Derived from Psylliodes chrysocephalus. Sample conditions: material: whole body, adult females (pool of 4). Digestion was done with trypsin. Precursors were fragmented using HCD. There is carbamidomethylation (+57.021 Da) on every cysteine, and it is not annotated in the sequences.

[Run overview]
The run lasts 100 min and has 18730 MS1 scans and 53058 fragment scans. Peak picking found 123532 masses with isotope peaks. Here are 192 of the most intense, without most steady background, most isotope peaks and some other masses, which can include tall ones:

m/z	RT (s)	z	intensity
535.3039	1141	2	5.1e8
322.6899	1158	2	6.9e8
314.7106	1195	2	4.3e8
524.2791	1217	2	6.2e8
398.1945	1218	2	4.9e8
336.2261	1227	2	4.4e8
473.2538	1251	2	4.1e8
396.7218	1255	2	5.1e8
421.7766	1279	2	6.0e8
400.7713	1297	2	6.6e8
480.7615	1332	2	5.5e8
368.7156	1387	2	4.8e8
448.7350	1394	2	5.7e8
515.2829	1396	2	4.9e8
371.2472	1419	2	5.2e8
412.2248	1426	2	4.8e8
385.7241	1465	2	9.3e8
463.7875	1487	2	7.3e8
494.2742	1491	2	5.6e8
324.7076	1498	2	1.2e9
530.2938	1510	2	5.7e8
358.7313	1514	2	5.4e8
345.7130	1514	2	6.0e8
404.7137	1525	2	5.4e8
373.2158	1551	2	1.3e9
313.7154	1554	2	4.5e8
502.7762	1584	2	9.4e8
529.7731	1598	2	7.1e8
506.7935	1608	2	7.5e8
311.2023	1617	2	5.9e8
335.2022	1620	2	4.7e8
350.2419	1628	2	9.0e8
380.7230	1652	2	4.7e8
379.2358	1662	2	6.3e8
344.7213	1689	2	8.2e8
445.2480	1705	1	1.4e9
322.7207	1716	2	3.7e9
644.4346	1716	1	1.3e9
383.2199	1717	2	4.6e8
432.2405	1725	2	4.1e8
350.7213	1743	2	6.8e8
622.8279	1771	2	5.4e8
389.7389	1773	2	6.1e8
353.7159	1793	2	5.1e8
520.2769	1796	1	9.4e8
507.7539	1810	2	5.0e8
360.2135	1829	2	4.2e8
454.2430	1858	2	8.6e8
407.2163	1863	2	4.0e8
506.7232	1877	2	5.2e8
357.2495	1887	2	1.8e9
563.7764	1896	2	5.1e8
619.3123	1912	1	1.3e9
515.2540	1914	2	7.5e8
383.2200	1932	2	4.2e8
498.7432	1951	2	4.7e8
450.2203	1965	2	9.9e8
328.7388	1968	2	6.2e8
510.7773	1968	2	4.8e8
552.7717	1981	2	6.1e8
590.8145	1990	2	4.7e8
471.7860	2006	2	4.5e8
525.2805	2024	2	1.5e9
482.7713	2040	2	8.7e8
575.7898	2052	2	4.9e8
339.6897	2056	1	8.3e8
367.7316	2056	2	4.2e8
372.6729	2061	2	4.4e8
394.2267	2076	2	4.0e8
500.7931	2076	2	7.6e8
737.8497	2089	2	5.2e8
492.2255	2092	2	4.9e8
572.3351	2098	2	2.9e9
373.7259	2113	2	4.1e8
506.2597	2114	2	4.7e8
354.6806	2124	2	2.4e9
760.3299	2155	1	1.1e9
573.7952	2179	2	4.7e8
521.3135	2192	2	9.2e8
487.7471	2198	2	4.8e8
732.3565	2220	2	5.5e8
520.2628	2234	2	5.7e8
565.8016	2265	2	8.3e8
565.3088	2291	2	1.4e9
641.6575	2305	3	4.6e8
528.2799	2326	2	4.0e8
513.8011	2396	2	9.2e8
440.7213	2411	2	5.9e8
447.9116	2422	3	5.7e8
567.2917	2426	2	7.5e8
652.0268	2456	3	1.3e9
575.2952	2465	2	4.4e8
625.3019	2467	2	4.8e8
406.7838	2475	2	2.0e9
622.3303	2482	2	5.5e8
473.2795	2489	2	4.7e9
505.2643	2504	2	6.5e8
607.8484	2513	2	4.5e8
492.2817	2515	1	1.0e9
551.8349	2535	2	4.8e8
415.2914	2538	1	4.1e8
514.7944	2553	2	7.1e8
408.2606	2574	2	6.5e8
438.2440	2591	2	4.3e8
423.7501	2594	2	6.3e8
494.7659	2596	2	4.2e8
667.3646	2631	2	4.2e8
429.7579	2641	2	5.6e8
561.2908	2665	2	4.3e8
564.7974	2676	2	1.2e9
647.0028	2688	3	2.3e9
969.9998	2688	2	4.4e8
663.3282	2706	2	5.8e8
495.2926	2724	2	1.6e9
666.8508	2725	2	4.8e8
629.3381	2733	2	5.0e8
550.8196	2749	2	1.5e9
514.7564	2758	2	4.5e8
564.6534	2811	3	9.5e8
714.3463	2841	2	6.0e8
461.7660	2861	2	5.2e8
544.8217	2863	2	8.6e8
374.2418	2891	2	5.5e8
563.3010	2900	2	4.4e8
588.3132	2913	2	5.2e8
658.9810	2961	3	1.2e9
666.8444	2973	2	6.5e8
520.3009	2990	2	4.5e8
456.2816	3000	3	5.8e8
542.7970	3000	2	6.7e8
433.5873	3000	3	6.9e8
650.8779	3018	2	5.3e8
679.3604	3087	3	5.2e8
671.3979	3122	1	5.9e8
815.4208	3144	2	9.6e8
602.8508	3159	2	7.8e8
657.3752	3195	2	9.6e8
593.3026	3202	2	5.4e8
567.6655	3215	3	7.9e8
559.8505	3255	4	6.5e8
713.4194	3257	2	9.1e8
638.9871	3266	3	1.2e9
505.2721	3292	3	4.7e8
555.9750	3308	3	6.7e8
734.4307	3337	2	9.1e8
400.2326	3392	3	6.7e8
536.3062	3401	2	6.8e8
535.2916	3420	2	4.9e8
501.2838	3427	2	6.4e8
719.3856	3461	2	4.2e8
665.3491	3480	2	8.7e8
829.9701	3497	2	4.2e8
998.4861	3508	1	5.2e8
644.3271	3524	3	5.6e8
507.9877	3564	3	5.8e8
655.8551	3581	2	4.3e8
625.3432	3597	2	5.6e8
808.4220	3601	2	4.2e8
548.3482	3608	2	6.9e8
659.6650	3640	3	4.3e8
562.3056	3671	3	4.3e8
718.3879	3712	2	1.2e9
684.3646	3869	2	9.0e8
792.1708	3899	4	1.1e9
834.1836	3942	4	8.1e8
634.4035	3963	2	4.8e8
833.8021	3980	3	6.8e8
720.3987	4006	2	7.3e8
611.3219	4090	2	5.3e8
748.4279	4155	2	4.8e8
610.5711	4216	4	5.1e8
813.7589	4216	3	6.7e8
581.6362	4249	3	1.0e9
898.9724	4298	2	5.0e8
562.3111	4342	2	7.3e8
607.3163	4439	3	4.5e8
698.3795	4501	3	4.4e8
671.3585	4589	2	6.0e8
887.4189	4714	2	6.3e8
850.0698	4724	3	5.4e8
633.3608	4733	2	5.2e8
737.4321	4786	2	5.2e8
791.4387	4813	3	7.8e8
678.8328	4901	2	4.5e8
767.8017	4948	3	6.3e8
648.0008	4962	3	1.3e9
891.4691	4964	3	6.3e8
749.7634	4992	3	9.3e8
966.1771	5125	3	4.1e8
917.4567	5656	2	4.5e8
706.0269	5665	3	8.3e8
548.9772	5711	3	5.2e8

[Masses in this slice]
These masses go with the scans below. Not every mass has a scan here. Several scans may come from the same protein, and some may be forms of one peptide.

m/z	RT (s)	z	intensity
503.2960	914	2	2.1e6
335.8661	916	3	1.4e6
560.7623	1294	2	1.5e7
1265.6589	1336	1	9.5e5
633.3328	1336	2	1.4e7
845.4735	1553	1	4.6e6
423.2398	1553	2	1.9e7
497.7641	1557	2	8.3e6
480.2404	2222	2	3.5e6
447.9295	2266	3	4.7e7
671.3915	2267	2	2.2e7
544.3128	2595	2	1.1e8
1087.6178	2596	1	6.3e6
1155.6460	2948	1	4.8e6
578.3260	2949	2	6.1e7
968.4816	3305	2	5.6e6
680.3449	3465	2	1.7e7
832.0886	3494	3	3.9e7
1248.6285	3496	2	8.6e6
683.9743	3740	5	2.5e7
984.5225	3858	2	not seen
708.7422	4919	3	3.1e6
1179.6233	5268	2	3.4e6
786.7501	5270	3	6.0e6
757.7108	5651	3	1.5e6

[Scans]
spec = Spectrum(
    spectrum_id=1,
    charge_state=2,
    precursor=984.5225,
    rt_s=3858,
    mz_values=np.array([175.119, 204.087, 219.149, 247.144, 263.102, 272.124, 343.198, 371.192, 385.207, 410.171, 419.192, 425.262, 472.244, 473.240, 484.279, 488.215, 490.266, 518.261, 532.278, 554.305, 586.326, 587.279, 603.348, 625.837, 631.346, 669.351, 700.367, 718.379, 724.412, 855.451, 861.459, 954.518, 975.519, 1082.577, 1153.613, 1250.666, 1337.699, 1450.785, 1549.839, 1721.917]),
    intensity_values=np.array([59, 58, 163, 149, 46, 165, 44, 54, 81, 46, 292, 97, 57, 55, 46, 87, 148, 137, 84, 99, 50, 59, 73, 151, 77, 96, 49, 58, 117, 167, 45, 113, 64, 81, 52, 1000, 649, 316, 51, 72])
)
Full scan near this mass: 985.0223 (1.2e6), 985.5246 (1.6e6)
Peak identities:
175.119: y_1 +R
425.262: y_3 +HL
554.305: y_4 +E
724.412: y_6 +GI
855.451: y_7 +M
954.518: y_8 +V
1082.577: y_9 +Q
1153.613: y_10 +A
1250.666: y_11 +P
625.837: y_11(2+)
1337.699: y_12 +S
669.351: y_12(2+)
1450.785: y_13 +L
1549.839: y_14 +V
861.459: y_16(2+) +GD
247.144: b_2 +FV
419.192: b_4 +GD
518.261: b_5 +V
631.346: b_6 +L
718.379: b_7 +S
700.367: b_7-H2O
219.149: a_2
490.266: a_5
603.348: a_6
975.519: precursor-H2O(2+)
272.124: internal VGD
371.192: internal VGDV
385.207: internal GDVL
Candidate: FVGDVLSPAQVMGIEHLR, 0.99
Protein: Malic enzyme (PSYICH_LOCUS2611, A0A9P0CCI7)

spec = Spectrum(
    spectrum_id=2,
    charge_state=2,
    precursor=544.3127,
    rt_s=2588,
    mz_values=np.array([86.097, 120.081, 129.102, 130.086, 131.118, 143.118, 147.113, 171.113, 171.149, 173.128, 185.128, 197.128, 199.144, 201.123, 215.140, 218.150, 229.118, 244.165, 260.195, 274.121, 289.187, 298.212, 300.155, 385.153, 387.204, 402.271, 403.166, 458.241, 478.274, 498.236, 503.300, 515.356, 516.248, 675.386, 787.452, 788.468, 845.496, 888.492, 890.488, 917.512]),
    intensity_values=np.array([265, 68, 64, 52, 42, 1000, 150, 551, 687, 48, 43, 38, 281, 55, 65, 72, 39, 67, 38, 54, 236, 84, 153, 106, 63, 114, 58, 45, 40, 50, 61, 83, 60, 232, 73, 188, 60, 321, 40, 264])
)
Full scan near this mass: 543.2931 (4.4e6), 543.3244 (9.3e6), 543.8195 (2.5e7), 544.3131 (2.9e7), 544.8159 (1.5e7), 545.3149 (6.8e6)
Peak identities:
147.113: y_1 +K
218.150: y_2 +A
289.187: y_3 +A
402.271: y_4 +I
515.356: y_5 +L
675.386: y_6 +C
788.468: y_7 +L
917.512: y_8 +E
171.113: b_2 +AV
300.155: b_3 +E
129.102: y_1-H2O
130.086: y_1-NH3
201.123: y_2-NH3
143.118: a_2
185.128: internal IA
229.118: internal VE
274.121: internal LC
298.212: internal LIA
385.153: internal ELC-H2O
387.204: internal LCL
403.166: internal ELC
458.241: internal CLIA
516.248: internal ELCL
86.097: L/I immonium
Candidate: AVELCLIAAK, 0.99
Protein: Pyruvate dehydrogenase E1 component subunit beta (PSYICH_LOCUS291, A0A9P0CI83)

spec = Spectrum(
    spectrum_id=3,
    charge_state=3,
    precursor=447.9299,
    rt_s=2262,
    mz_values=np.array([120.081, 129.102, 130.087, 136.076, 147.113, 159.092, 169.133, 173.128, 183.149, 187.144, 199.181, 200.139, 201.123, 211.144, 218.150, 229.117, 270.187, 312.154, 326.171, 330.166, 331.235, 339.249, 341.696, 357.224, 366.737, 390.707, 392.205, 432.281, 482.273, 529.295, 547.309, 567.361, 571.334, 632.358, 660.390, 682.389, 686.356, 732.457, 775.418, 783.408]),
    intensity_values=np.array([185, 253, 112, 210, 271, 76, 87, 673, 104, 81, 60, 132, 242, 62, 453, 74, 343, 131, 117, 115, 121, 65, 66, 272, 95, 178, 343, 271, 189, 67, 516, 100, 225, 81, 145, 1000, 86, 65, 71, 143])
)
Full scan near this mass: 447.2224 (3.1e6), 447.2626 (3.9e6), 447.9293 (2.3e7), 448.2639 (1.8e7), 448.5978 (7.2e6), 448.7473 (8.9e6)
Peak identities:
147.113: y_1 +K
218.150: y_2 +A
331.235: y_3 +I
432.281: y_4 +T
547.309: y_5 +D
660.390: y_6 +I
775.418: y_7 +D
571.334: y_10(2+) +RPL
201.123: b_2 +SL
357.224: b_3 +R
567.361: b_5 +PL
682.389: b_6 +D
341.696: b_6(2+)
129.102: y_1-H2O
130.087: y_1-NH3
200.139: y_2-H2O
529.295: y_5-H2O
173.128: a_2
183.149: internal PL-CO
211.144: internal PL
229.117: internal LD
312.154: internal IDT-H2O
326.171: internal PLD
330.166: internal IDT
482.273: internal RPLD
Candidate: SLRPLDIDTIAK, 0.99
Protein: Pyruvate dehydrogenase E1 component subunit beta (PSYICH_LOCUS291, A0A9P0CI83)

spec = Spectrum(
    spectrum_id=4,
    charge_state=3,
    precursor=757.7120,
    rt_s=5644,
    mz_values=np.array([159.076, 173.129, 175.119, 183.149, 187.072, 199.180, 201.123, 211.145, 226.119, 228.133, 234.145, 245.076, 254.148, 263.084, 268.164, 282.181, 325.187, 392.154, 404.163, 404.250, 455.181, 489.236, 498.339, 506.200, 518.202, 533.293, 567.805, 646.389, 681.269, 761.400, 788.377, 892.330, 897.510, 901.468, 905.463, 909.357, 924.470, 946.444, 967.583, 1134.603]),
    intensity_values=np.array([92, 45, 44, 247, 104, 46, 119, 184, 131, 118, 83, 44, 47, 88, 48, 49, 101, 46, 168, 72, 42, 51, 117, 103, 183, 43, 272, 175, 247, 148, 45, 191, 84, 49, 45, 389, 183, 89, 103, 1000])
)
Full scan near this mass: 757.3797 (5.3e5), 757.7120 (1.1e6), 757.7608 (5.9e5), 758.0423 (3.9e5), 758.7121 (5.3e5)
Peak identities:
234.145: y_2 +SK
404.250: y_4 +GI
533.293: y_5 +E
761.400: y_7 +DI
924.470: y_8 +Y
1134.603: y_10 +PL
567.805: y_10(2+)
518.202: b_4-NH3
681.269: b_5-NH3
909.357: b_7-NH3
159.076: internal EG-CO
173.129: internal IS-CO
183.149: internal PL-CO
187.072: internal EG
201.123: internal IS
211.145: internal PL
228.133: internal LN
325.187: internal NPL
392.154: internal NYN
489.236: internal PLYD
506.200: internal NYNN
Candidate: CFLNYNNPLPLYDIEGISK selected as M+1, 0.90
Protein: Uncharacterized protein (PSYICH_LOCUS14927, A0A9P0GJF9)

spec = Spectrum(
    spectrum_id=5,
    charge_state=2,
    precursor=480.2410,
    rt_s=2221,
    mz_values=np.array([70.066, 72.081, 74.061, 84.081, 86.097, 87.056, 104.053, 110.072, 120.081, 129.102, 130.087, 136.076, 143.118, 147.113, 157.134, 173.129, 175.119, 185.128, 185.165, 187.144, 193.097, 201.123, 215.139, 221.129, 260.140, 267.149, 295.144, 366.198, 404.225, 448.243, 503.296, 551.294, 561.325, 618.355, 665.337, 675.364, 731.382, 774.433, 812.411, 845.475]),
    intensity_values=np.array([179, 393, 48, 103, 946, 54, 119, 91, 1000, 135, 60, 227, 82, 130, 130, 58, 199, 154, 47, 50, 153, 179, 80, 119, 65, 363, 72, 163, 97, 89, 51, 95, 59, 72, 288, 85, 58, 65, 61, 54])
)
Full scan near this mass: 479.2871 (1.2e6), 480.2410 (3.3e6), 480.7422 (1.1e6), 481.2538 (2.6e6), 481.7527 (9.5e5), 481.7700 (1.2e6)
Peak identities:
175.119: y_1 +R
404.225: y_3 +TQ
551.294: y_4 +F
665.337: y_5 +N
812.411: y_6 +F
295.144: b_2 +FF
267.149: a_2
74.061: T immonium
87.056: N immonium
120.081: F immonium
Candidate: FFNFTQR, 0.99
Protein: Phosphatidylinositol 4-kinase type 2 (PSYICH_LOCUS6068, A0A9P0G9R6)

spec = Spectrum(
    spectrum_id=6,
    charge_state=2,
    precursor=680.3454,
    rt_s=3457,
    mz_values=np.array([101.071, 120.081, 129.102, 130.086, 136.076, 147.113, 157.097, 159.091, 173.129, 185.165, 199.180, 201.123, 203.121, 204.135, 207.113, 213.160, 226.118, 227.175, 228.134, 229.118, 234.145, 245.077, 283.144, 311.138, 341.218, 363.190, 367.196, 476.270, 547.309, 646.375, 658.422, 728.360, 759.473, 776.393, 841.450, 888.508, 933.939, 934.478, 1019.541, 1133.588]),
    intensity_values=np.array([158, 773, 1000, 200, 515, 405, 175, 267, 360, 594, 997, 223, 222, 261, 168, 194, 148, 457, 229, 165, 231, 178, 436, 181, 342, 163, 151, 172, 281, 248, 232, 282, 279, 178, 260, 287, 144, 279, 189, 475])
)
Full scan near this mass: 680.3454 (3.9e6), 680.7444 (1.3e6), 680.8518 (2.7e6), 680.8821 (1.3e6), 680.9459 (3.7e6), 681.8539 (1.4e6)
Peak identities:
147.113: y_1 +K
367.196: y_3 +GY
728.360: y_6 +FVD
841.450: y_7 +L
157.097: b_2 +VG
130.086: y_1-NH3
226.118: b_3-H2O
129.102: a_2
101.071: Q immonium
120.081: F immonium
136.076: Y immonium
Candidate: VGSFQLFVDGYK, 0.75; something else, 0.25
Protein: Phosphatidylinositol 4-kinase type 2 (PSYICH_LOCUS6068, A0A9P0G9R6), if the peptide is right

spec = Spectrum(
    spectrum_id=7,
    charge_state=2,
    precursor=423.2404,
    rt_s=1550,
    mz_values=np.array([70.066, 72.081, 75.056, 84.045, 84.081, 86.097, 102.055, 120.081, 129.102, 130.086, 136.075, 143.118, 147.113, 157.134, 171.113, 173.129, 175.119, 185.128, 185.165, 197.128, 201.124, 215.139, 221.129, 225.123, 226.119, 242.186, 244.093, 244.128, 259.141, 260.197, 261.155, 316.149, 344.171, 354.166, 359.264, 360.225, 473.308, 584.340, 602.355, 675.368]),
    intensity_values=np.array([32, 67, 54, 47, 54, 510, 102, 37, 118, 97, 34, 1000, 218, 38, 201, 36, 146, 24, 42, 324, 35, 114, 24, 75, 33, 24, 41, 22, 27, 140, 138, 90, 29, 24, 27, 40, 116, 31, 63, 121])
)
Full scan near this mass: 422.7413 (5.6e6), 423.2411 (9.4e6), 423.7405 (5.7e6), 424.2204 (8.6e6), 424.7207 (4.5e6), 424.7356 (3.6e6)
Peak identities:
147.113: y_1 +K
261.155: y_2 +N
360.225: y_3 +V
473.308: y_4 +L
675.368: y_6 +SD
171.113: b_2 +GI
129.102: y_1-H2O
130.086: y_1-NH3
244.128: y_2-NH3
143.118: a_2
173.129: internal IS-CO
201.124: internal IS
316.149: internal ISD
72.081: V immonium
84.081: K-NH3 immonium
86.097: L/I immonium
Candidate: GISDLVNK, 0.95
Protein: Uncharacterized protein (PSYICH_LOCUS14927, A0A9P0GJF9)

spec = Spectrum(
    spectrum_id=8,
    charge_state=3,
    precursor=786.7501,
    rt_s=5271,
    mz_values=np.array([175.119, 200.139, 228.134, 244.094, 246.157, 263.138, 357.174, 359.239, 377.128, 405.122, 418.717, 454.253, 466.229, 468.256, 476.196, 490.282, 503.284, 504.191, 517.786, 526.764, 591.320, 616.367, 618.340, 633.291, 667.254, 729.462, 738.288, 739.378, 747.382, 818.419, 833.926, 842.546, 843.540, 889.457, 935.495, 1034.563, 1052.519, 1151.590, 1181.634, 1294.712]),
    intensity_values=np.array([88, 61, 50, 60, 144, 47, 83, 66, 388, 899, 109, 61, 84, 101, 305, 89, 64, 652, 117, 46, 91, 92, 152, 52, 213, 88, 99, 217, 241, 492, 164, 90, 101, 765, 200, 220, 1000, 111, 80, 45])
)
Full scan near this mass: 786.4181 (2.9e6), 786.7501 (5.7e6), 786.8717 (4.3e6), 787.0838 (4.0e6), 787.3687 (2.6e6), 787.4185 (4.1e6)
Peak identities:
466.229: y_4
739.378: b_7
418.717: b_8(2+) +P
935.495: b_9 +V
468.256: b_9(2+)
1034.563: b_10 +V
517.786: b_10(2+)
1181.634: b_11 +F
591.320: b_11(2+)
1294.712: b_12 +L
833.926: b_15(2+) +ENE
228.134: y_2-H2O
818.419: b_8-H2O
Candidate: AAIRDPDPVVFLENELLYGVQ, 0.90
Protein: Pyruvate dehydrogenase E1 component subunit beta (PSYICH_LOCUS291, A0A9P0CI83)

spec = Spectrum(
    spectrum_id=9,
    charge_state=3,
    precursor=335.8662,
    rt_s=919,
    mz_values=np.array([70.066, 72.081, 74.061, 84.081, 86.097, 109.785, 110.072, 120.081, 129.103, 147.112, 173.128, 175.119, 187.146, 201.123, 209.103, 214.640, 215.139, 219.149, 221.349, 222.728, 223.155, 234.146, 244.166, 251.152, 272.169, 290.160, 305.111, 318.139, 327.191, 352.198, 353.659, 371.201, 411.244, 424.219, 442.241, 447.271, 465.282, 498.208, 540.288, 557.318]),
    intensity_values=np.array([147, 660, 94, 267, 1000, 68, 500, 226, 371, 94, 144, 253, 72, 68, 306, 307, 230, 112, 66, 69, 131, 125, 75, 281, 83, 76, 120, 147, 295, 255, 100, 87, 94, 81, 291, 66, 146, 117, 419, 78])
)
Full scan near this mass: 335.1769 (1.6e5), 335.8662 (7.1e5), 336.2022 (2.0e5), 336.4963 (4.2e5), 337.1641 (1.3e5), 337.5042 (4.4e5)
Peak identities:
147.112: y_1 +K
74.061: y_1(2+)
234.146: y_2 +S
371.201: y_3 +H
442.241: y_4 +A
251.152: b_2 +HI
352.198: b_3 +T
465.282: b_4 +L
129.103: y_1-H2O
447.271: b_4-H2O
223.155: a_2
187.146: internal IT-CO
209.103: internal AH
215.139: internal IT
72.081: V immonium
84.081: K-NH3 immonium
86.097: L/I immonium
110.072: H immonium
Candidate: HITLVAHSK, 0.99
Protein: Pyruvate dehydrogenase E1 component subunit beta (PSYICH_LOCUS291, A0A9P0CI83)

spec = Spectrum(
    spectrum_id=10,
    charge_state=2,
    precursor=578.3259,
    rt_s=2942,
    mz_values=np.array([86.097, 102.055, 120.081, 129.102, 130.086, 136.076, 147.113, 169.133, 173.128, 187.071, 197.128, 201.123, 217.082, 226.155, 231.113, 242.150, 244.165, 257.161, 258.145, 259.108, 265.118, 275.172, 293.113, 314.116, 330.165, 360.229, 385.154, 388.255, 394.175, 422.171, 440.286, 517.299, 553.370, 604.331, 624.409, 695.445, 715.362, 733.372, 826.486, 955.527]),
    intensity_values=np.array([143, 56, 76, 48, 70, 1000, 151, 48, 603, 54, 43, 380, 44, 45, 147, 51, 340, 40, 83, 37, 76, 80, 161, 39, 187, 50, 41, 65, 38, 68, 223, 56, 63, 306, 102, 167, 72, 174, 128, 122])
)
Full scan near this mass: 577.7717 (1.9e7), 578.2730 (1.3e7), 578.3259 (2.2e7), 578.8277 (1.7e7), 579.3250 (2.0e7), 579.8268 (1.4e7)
Peak identities:
147.113: y_1 +K
244.165: y_2 +P
440.286: y_4 +PV
553.370: y_5 +L
624.409: y_6 +A
695.445: y_7 +A
826.486: y_8 +M
955.527: y_9 +E
201.123: b_2 +SL
330.165: b_3 +E
129.102: y_1-H2O
130.086: y_1-NH3
226.155: y_2-H2O
173.128: a_2
169.133: internal PV-CO
197.128: internal PV
86.097: L/I immonium
102.055: E immonium
Candidate: SLEMAALPVPK, 0.99
Protein: Pyruvate dehydrogenase E1 component subunit beta (PSYICH_LOCUS291, A0A9P0CI83)

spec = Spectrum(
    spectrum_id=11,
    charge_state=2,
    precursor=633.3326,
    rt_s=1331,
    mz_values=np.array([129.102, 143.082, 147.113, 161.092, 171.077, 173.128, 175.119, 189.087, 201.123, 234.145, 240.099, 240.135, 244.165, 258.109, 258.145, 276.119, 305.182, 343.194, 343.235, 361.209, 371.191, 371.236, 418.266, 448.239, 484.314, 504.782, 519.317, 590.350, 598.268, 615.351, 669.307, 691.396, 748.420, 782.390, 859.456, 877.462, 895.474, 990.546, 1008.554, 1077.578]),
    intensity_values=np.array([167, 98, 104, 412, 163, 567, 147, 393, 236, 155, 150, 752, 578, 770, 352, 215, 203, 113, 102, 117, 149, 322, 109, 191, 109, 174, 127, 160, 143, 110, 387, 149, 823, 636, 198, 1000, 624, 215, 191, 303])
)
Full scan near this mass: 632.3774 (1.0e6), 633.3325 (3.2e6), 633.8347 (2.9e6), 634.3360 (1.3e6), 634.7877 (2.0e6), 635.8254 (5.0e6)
Peak identities:
147.113: y_1 +K
234.145: y_2 +S
305.182: y_3 +A
418.266: y_4 +L
519.317: y_5 +T
590.350: y_6 +A
691.396: y_7 +T
748.420: y_8 +G
877.462: y_9 +E
990.546: y_10 +I
1077.578: y_11 +S
189.087: b_2 +TS
276.119: b_3 +S
129.102: y_1-H2O
859.456: y_9-H2O
171.077: b_2-H2O
258.109: b_3-H2O
371.191: b_4-H2O
161.092: a_2
173.128: internal SI-CO
201.123: internal SI
Candidate: TSSIEGTATLASK, 0.99
Protein: Lipocalin/cytosolic fatty-acid binding domain-containing protein (PSYICH_LOCUS11248, A0A9P0D3X6)
Likely interfering peptide: GTVIIIANHGDR (2+, m/z 633.35): y_1 175.119, b_3 258.145, b_5 484.314, y_5 598.268, y_6 669.307, y_7 782.390, y_8 895.474, y_9 1008.554

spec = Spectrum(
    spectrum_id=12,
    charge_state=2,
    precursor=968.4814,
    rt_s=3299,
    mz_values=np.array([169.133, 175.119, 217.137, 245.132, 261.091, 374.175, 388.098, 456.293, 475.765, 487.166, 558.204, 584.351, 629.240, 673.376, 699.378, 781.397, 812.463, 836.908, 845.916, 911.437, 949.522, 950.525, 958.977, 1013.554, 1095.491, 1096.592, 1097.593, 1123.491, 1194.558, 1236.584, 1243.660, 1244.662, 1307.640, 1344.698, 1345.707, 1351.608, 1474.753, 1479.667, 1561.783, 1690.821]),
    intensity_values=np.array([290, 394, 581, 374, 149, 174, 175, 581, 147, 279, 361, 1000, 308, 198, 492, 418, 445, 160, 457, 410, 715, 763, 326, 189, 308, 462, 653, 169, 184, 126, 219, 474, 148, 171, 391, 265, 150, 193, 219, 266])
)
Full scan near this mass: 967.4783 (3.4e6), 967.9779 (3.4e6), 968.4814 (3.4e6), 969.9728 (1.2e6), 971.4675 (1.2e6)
Peak identities:
175.119: y_1 +R
456.293: y_4 +PAI
584.351: y_5 +Q
699.378: y_6 +D
812.463: y_7 +L
949.522: y_8 +H
1096.592: y_9 +F
1243.660: y_10 +F
1344.698: y_11 +T
245.132: b_2 +IM
374.175: b_3 +E
836.908: y_14-NH3(2+)
217.137: a_2
261.091: internal ME
950.525: y_8+i
1097.593: y_9+i
1244.662: y_10+i
1345.707: y_11+i
Candidate: IMESETFFHLDQPAIR selected as M+2, 0.99
Protein: Pyruvate dehydrogenase E1 component subunit beta (PSYICH_LOCUS291, A0A9P0CI83)

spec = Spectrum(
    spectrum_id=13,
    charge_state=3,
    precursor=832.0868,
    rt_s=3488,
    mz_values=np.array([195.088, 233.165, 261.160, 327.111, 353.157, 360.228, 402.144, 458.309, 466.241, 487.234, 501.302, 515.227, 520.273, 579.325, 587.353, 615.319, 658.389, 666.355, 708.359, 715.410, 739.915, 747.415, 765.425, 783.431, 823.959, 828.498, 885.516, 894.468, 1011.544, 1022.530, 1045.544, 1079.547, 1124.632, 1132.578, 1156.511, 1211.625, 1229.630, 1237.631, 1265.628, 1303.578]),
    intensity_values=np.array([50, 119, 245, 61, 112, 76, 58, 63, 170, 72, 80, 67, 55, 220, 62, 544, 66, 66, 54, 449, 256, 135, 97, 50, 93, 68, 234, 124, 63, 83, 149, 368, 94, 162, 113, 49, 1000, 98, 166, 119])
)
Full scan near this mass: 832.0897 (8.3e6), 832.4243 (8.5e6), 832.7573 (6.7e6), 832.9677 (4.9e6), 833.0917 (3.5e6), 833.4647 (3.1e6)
Peak identities:
458.309: y_4
587.353: y_5 +E
658.389: y_6 +A
715.410: y_7 +G
828.498: y_8 +I
885.516: y_9 +G
1045.544: y_10 +C
1132.578: y_11 +S
1229.630: y_12 +P
615.319: y_12(2+)
708.359: y_13(2+) +W
353.157: b_3 +TNH
466.241: b_4 +L
579.325: b_5 +I
666.355: b_6 +S
765.425: b_7 +V
894.468: b_8 +E
1022.530: b_9 +Q
1079.547: b_10 +G
1265.628: b_11 +W
1211.625: y_12-H2O
747.415: b_7-H2O
1237.631: a_11
402.144: internal PSCG
515.227: internal PSCGI
Candidate: TNHLISVEQGWPSCGIGAEVLAR, 0.99
Protein: Pyruvate dehydrogenase E1 component subunit beta (PSYICH_LOCUS291, A0A9P0CI83)

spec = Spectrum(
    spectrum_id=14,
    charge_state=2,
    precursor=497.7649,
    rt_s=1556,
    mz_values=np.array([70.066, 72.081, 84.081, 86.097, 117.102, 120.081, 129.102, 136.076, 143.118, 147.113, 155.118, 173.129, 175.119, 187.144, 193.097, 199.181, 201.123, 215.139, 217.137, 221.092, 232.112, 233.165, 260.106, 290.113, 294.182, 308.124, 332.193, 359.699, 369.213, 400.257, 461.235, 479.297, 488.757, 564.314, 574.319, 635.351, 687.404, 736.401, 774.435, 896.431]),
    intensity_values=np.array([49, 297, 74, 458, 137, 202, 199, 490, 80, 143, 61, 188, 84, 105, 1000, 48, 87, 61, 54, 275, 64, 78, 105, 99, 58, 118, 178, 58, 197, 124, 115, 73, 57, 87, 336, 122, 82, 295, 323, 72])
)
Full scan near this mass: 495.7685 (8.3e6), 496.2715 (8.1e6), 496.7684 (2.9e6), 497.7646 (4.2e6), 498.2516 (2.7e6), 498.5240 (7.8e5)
Peak identities:
147.113: y_1 +K
332.193: y_3 +GQ
461.235: y_4 +E
574.319: y_5 +L
687.404: y_6 +I
774.435: y_7 +S
221.092: b_2 +GY
308.124: b_3 +S
129.102: y_1-H2O
290.113: b_3-H2O
193.097: a_2
488.757: precursor-H2O(2+)
173.129: internal SI-CO
201.123: internal SI
84.081: K-NH3 immonium
86.097: L/I immonium
136.076: Y immonium
Candidate: GYSILEGQK, 0.99
Protein: Lipocalin/cytosolic fatty-acid binding domain-containing protein (PSYICH_LOCUS11248, A0A9P0D3X6)
Likely interfering peptide: VCTAFIER (2+, m/z 498.25): y_1 175.119, b_2 260.106, y_4 564.314, y_5 635.351, y_6 736.401, y_7 896.431

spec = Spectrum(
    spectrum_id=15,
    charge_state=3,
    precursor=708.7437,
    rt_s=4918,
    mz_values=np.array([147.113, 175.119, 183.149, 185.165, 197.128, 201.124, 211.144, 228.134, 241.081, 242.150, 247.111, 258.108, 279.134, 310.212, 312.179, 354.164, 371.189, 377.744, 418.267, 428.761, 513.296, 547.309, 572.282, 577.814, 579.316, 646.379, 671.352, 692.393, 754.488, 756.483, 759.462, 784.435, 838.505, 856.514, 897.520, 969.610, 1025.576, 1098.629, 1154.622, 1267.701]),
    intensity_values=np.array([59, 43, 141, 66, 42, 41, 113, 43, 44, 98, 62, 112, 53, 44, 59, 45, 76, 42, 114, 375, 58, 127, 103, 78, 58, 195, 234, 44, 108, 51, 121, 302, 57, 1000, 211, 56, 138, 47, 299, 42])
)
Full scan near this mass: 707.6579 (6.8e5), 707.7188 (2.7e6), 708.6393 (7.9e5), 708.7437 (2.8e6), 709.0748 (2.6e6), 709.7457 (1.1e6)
Peak identities:
147.113: y_1 +K
418.267: y_4 +GTL
547.309: y_5 +E
646.379: y_6 +V
759.462: y_7 +L
856.514: y_8 +P
428.761: y_8(2+)
572.282: b_5
671.352: b_6 +V
784.435: b_7 +I
897.520: b_8 +L
1025.576: b_9 +Q
513.296: b_9(2+)
1154.622: b_10 +E
577.814: b_10(2+)
1267.701: b_11 +L
201.124: y_4-NH3(2+)
838.505: y_8-H2O
183.149: internal LP-CO
211.144: internal LP
242.150: internal LQ
258.108: internal QE
310.212: internal PLV
Candidate: SSLFHVILQELPLVEGTLK selected as M+1, 0.99
Protein: Multidrug resistance-associated protein lethal(2)03659 (PSYICH_LOCUS13546, A0A9P0GL76)

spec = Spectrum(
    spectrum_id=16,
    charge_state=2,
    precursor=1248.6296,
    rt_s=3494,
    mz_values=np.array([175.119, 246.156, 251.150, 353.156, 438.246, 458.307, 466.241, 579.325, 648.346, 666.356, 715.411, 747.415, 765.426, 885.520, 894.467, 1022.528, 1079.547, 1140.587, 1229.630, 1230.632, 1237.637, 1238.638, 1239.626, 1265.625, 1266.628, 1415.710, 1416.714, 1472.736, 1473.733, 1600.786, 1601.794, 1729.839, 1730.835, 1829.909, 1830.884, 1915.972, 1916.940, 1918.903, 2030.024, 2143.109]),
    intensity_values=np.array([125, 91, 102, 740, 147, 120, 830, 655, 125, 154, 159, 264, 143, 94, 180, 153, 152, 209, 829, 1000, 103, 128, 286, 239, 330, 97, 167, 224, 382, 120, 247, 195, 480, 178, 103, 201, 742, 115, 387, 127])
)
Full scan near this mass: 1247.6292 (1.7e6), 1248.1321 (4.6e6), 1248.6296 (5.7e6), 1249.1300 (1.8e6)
Peak identities:
175.119: y_1 +R
246.156: y_2 +A
458.307: y_4 +VL
715.411: y_7 +GAE
885.520: y_9 +GI
1229.630: y_12 +PSC
1415.710: y_13 +W
1472.736: y_14 +G
1600.786: y_15 +Q
1729.839: y_16 +E
353.156: b_3 +TNH
466.241: b_4 +L
579.325: b_5 +I
666.356: b_6 +S
765.426: b_7 +V
894.467: b_8 +E
1022.528: b_9 +Q
1079.547: b_10 +G
1265.625: b_11 +W
648.346: b_6-H2O
747.415: b_7-H2O
438.246: a_4
1237.637: a_11
251.150: internal HL
1230.632: y_12+i
1238.638: a_11+i
1266.628: b_11+i
1416.714: y_13+i
1473.733: y_14+i
1601.794: y_15+i
1730.835: y_16+i
Candidate: TNHLISVEQGWPSCGIGAEVLAR selected as M+2, 0.99
Protein: Pyruvate dehydrogenase E1 component subunit beta (PSYICH_LOCUS291, A0A9P0CI83)

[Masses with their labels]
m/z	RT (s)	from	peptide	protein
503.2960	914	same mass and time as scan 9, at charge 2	HITLVAHSK	Pyruvate dehydrogenase E1 component subunit beta (A0A9P0CI83)
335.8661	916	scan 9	HITLVAHSK	Pyruvate dehydrogenase E1 component subunit beta (A0A9P0CI83)
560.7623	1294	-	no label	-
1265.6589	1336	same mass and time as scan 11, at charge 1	TSSIEGTATLASK	Lipocalin/cytosolic fatty-acid binding domain-containing protein (A0A9P0D3X6)
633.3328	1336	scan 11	TSSIEGTATLASK	Lipocalin/cytosolic fatty-acid binding domain-containing protein (A0A9P0D3X6)
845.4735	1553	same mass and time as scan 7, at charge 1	GISDLVNK	Uncharacterized protein (A0A9P0GJF9)
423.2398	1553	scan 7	GISDLVNK	Uncharacterized protein (A0A9P0GJF9)
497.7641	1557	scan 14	GYSILEGQK	Lipocalin/cytosolic fatty-acid binding domain-containing protein (A0A9P0D3X6)
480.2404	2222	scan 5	FFNFTQR	Phosphatidylinositol 4-kinase type 2 (A0A9P0G9R6)
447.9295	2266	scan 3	SLRPLDIDTIAK	Pyruvate dehydrogenase E1 component subunit beta (A0A9P0CI83)
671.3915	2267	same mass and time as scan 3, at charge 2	SLRPLDIDTIAK	Pyruvate dehydrogenase E1 component subunit beta (A0A9P0CI83)
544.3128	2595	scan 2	AVELCLIAAK	Pyruvate dehydrogenase E1 component subunit beta (A0A9P0CI83)
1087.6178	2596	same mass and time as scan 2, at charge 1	AVELCLIAAK	Pyruvate dehydrogenase E1 component subunit beta (A0A9P0CI83)
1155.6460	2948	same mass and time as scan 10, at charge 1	SLEMAALPVPK	Pyruvate dehydrogenase E1 component subunit beta (A0A9P0CI83)
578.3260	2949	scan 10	SLEMAALPVPK	Pyruvate dehydrogenase E1 component subunit beta (A0A9P0CI83)
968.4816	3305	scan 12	IMESETFFHLDQPAIR selected as M+2	Pyruvate dehydrogenase E1 component subunit beta (A0A9P0CI83)
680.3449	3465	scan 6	VGSFQLFVDGYK (uncertain)	Phosphatidylinositol 4-kinase type 2 (A0A9P0G9R6), if the peptide is right
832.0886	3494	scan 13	TNHLISVEQGWPSCGIGAEVLAR	Pyruvate dehydrogenase E1 component subunit beta (A0A9P0CI83)
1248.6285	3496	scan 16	TNHLISVEQGWPSCGIGAEVLAR selected as M+2	Pyruvate dehydrogenase E1 component subunit beta (A0A9P0CI83)
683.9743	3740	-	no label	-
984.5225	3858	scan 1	FVGDVLSPAQVMGIEHLR	Malic enzyme (A0A9P0CCI7)
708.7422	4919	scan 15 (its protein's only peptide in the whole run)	SSLFHVILQELPLVEGTLK selected as M+1	Multidrug resistance-associated protein lethal(2)03659 (A0A9P0GL76) (rests on one peptide)
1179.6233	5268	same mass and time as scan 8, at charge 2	AAIRDPDPVVFLENELLYGVQ	Pyruvate dehydrogenase E1 component subunit beta (A0A9P0CI83)
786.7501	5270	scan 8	AAIRDPDPVVFLENELLYGVQ	Pyruvate dehydrogenase E1 component subunit beta (A0A9P0CI83)
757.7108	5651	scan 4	CFLNYNNPLPLYDIEGISK selected as M+1	Uncharacterized protein (A0A9P0GJF9)

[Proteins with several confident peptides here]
- Scans 2, 3, 8, 9, 10, 12, 13 and 16: 7 peptides of Pyruvate dehydrogenase E1 component subunit beta (PSYICH_LOCUS291, A0A9P0CI83). These scans cover residues 189-209, 236-254, 270-281, 286-324 and 337-347 of its 360 residues.
- Scans 4 and 7: 2 peptides of Uncharacterized protein (PSYICH_LOCUS14927, A0A9P0GJF9). These scans cover residues 141-167 of its 211 residues.
- Scans 11 and 14: 2 peptides of Lipocalin/cytosolic fatty-acid binding domain-containing protein (PSYICH_LOCUS11248, A0A9P0D3X6). These scans cover residues 9-21 and 87-95 of its 110 residues.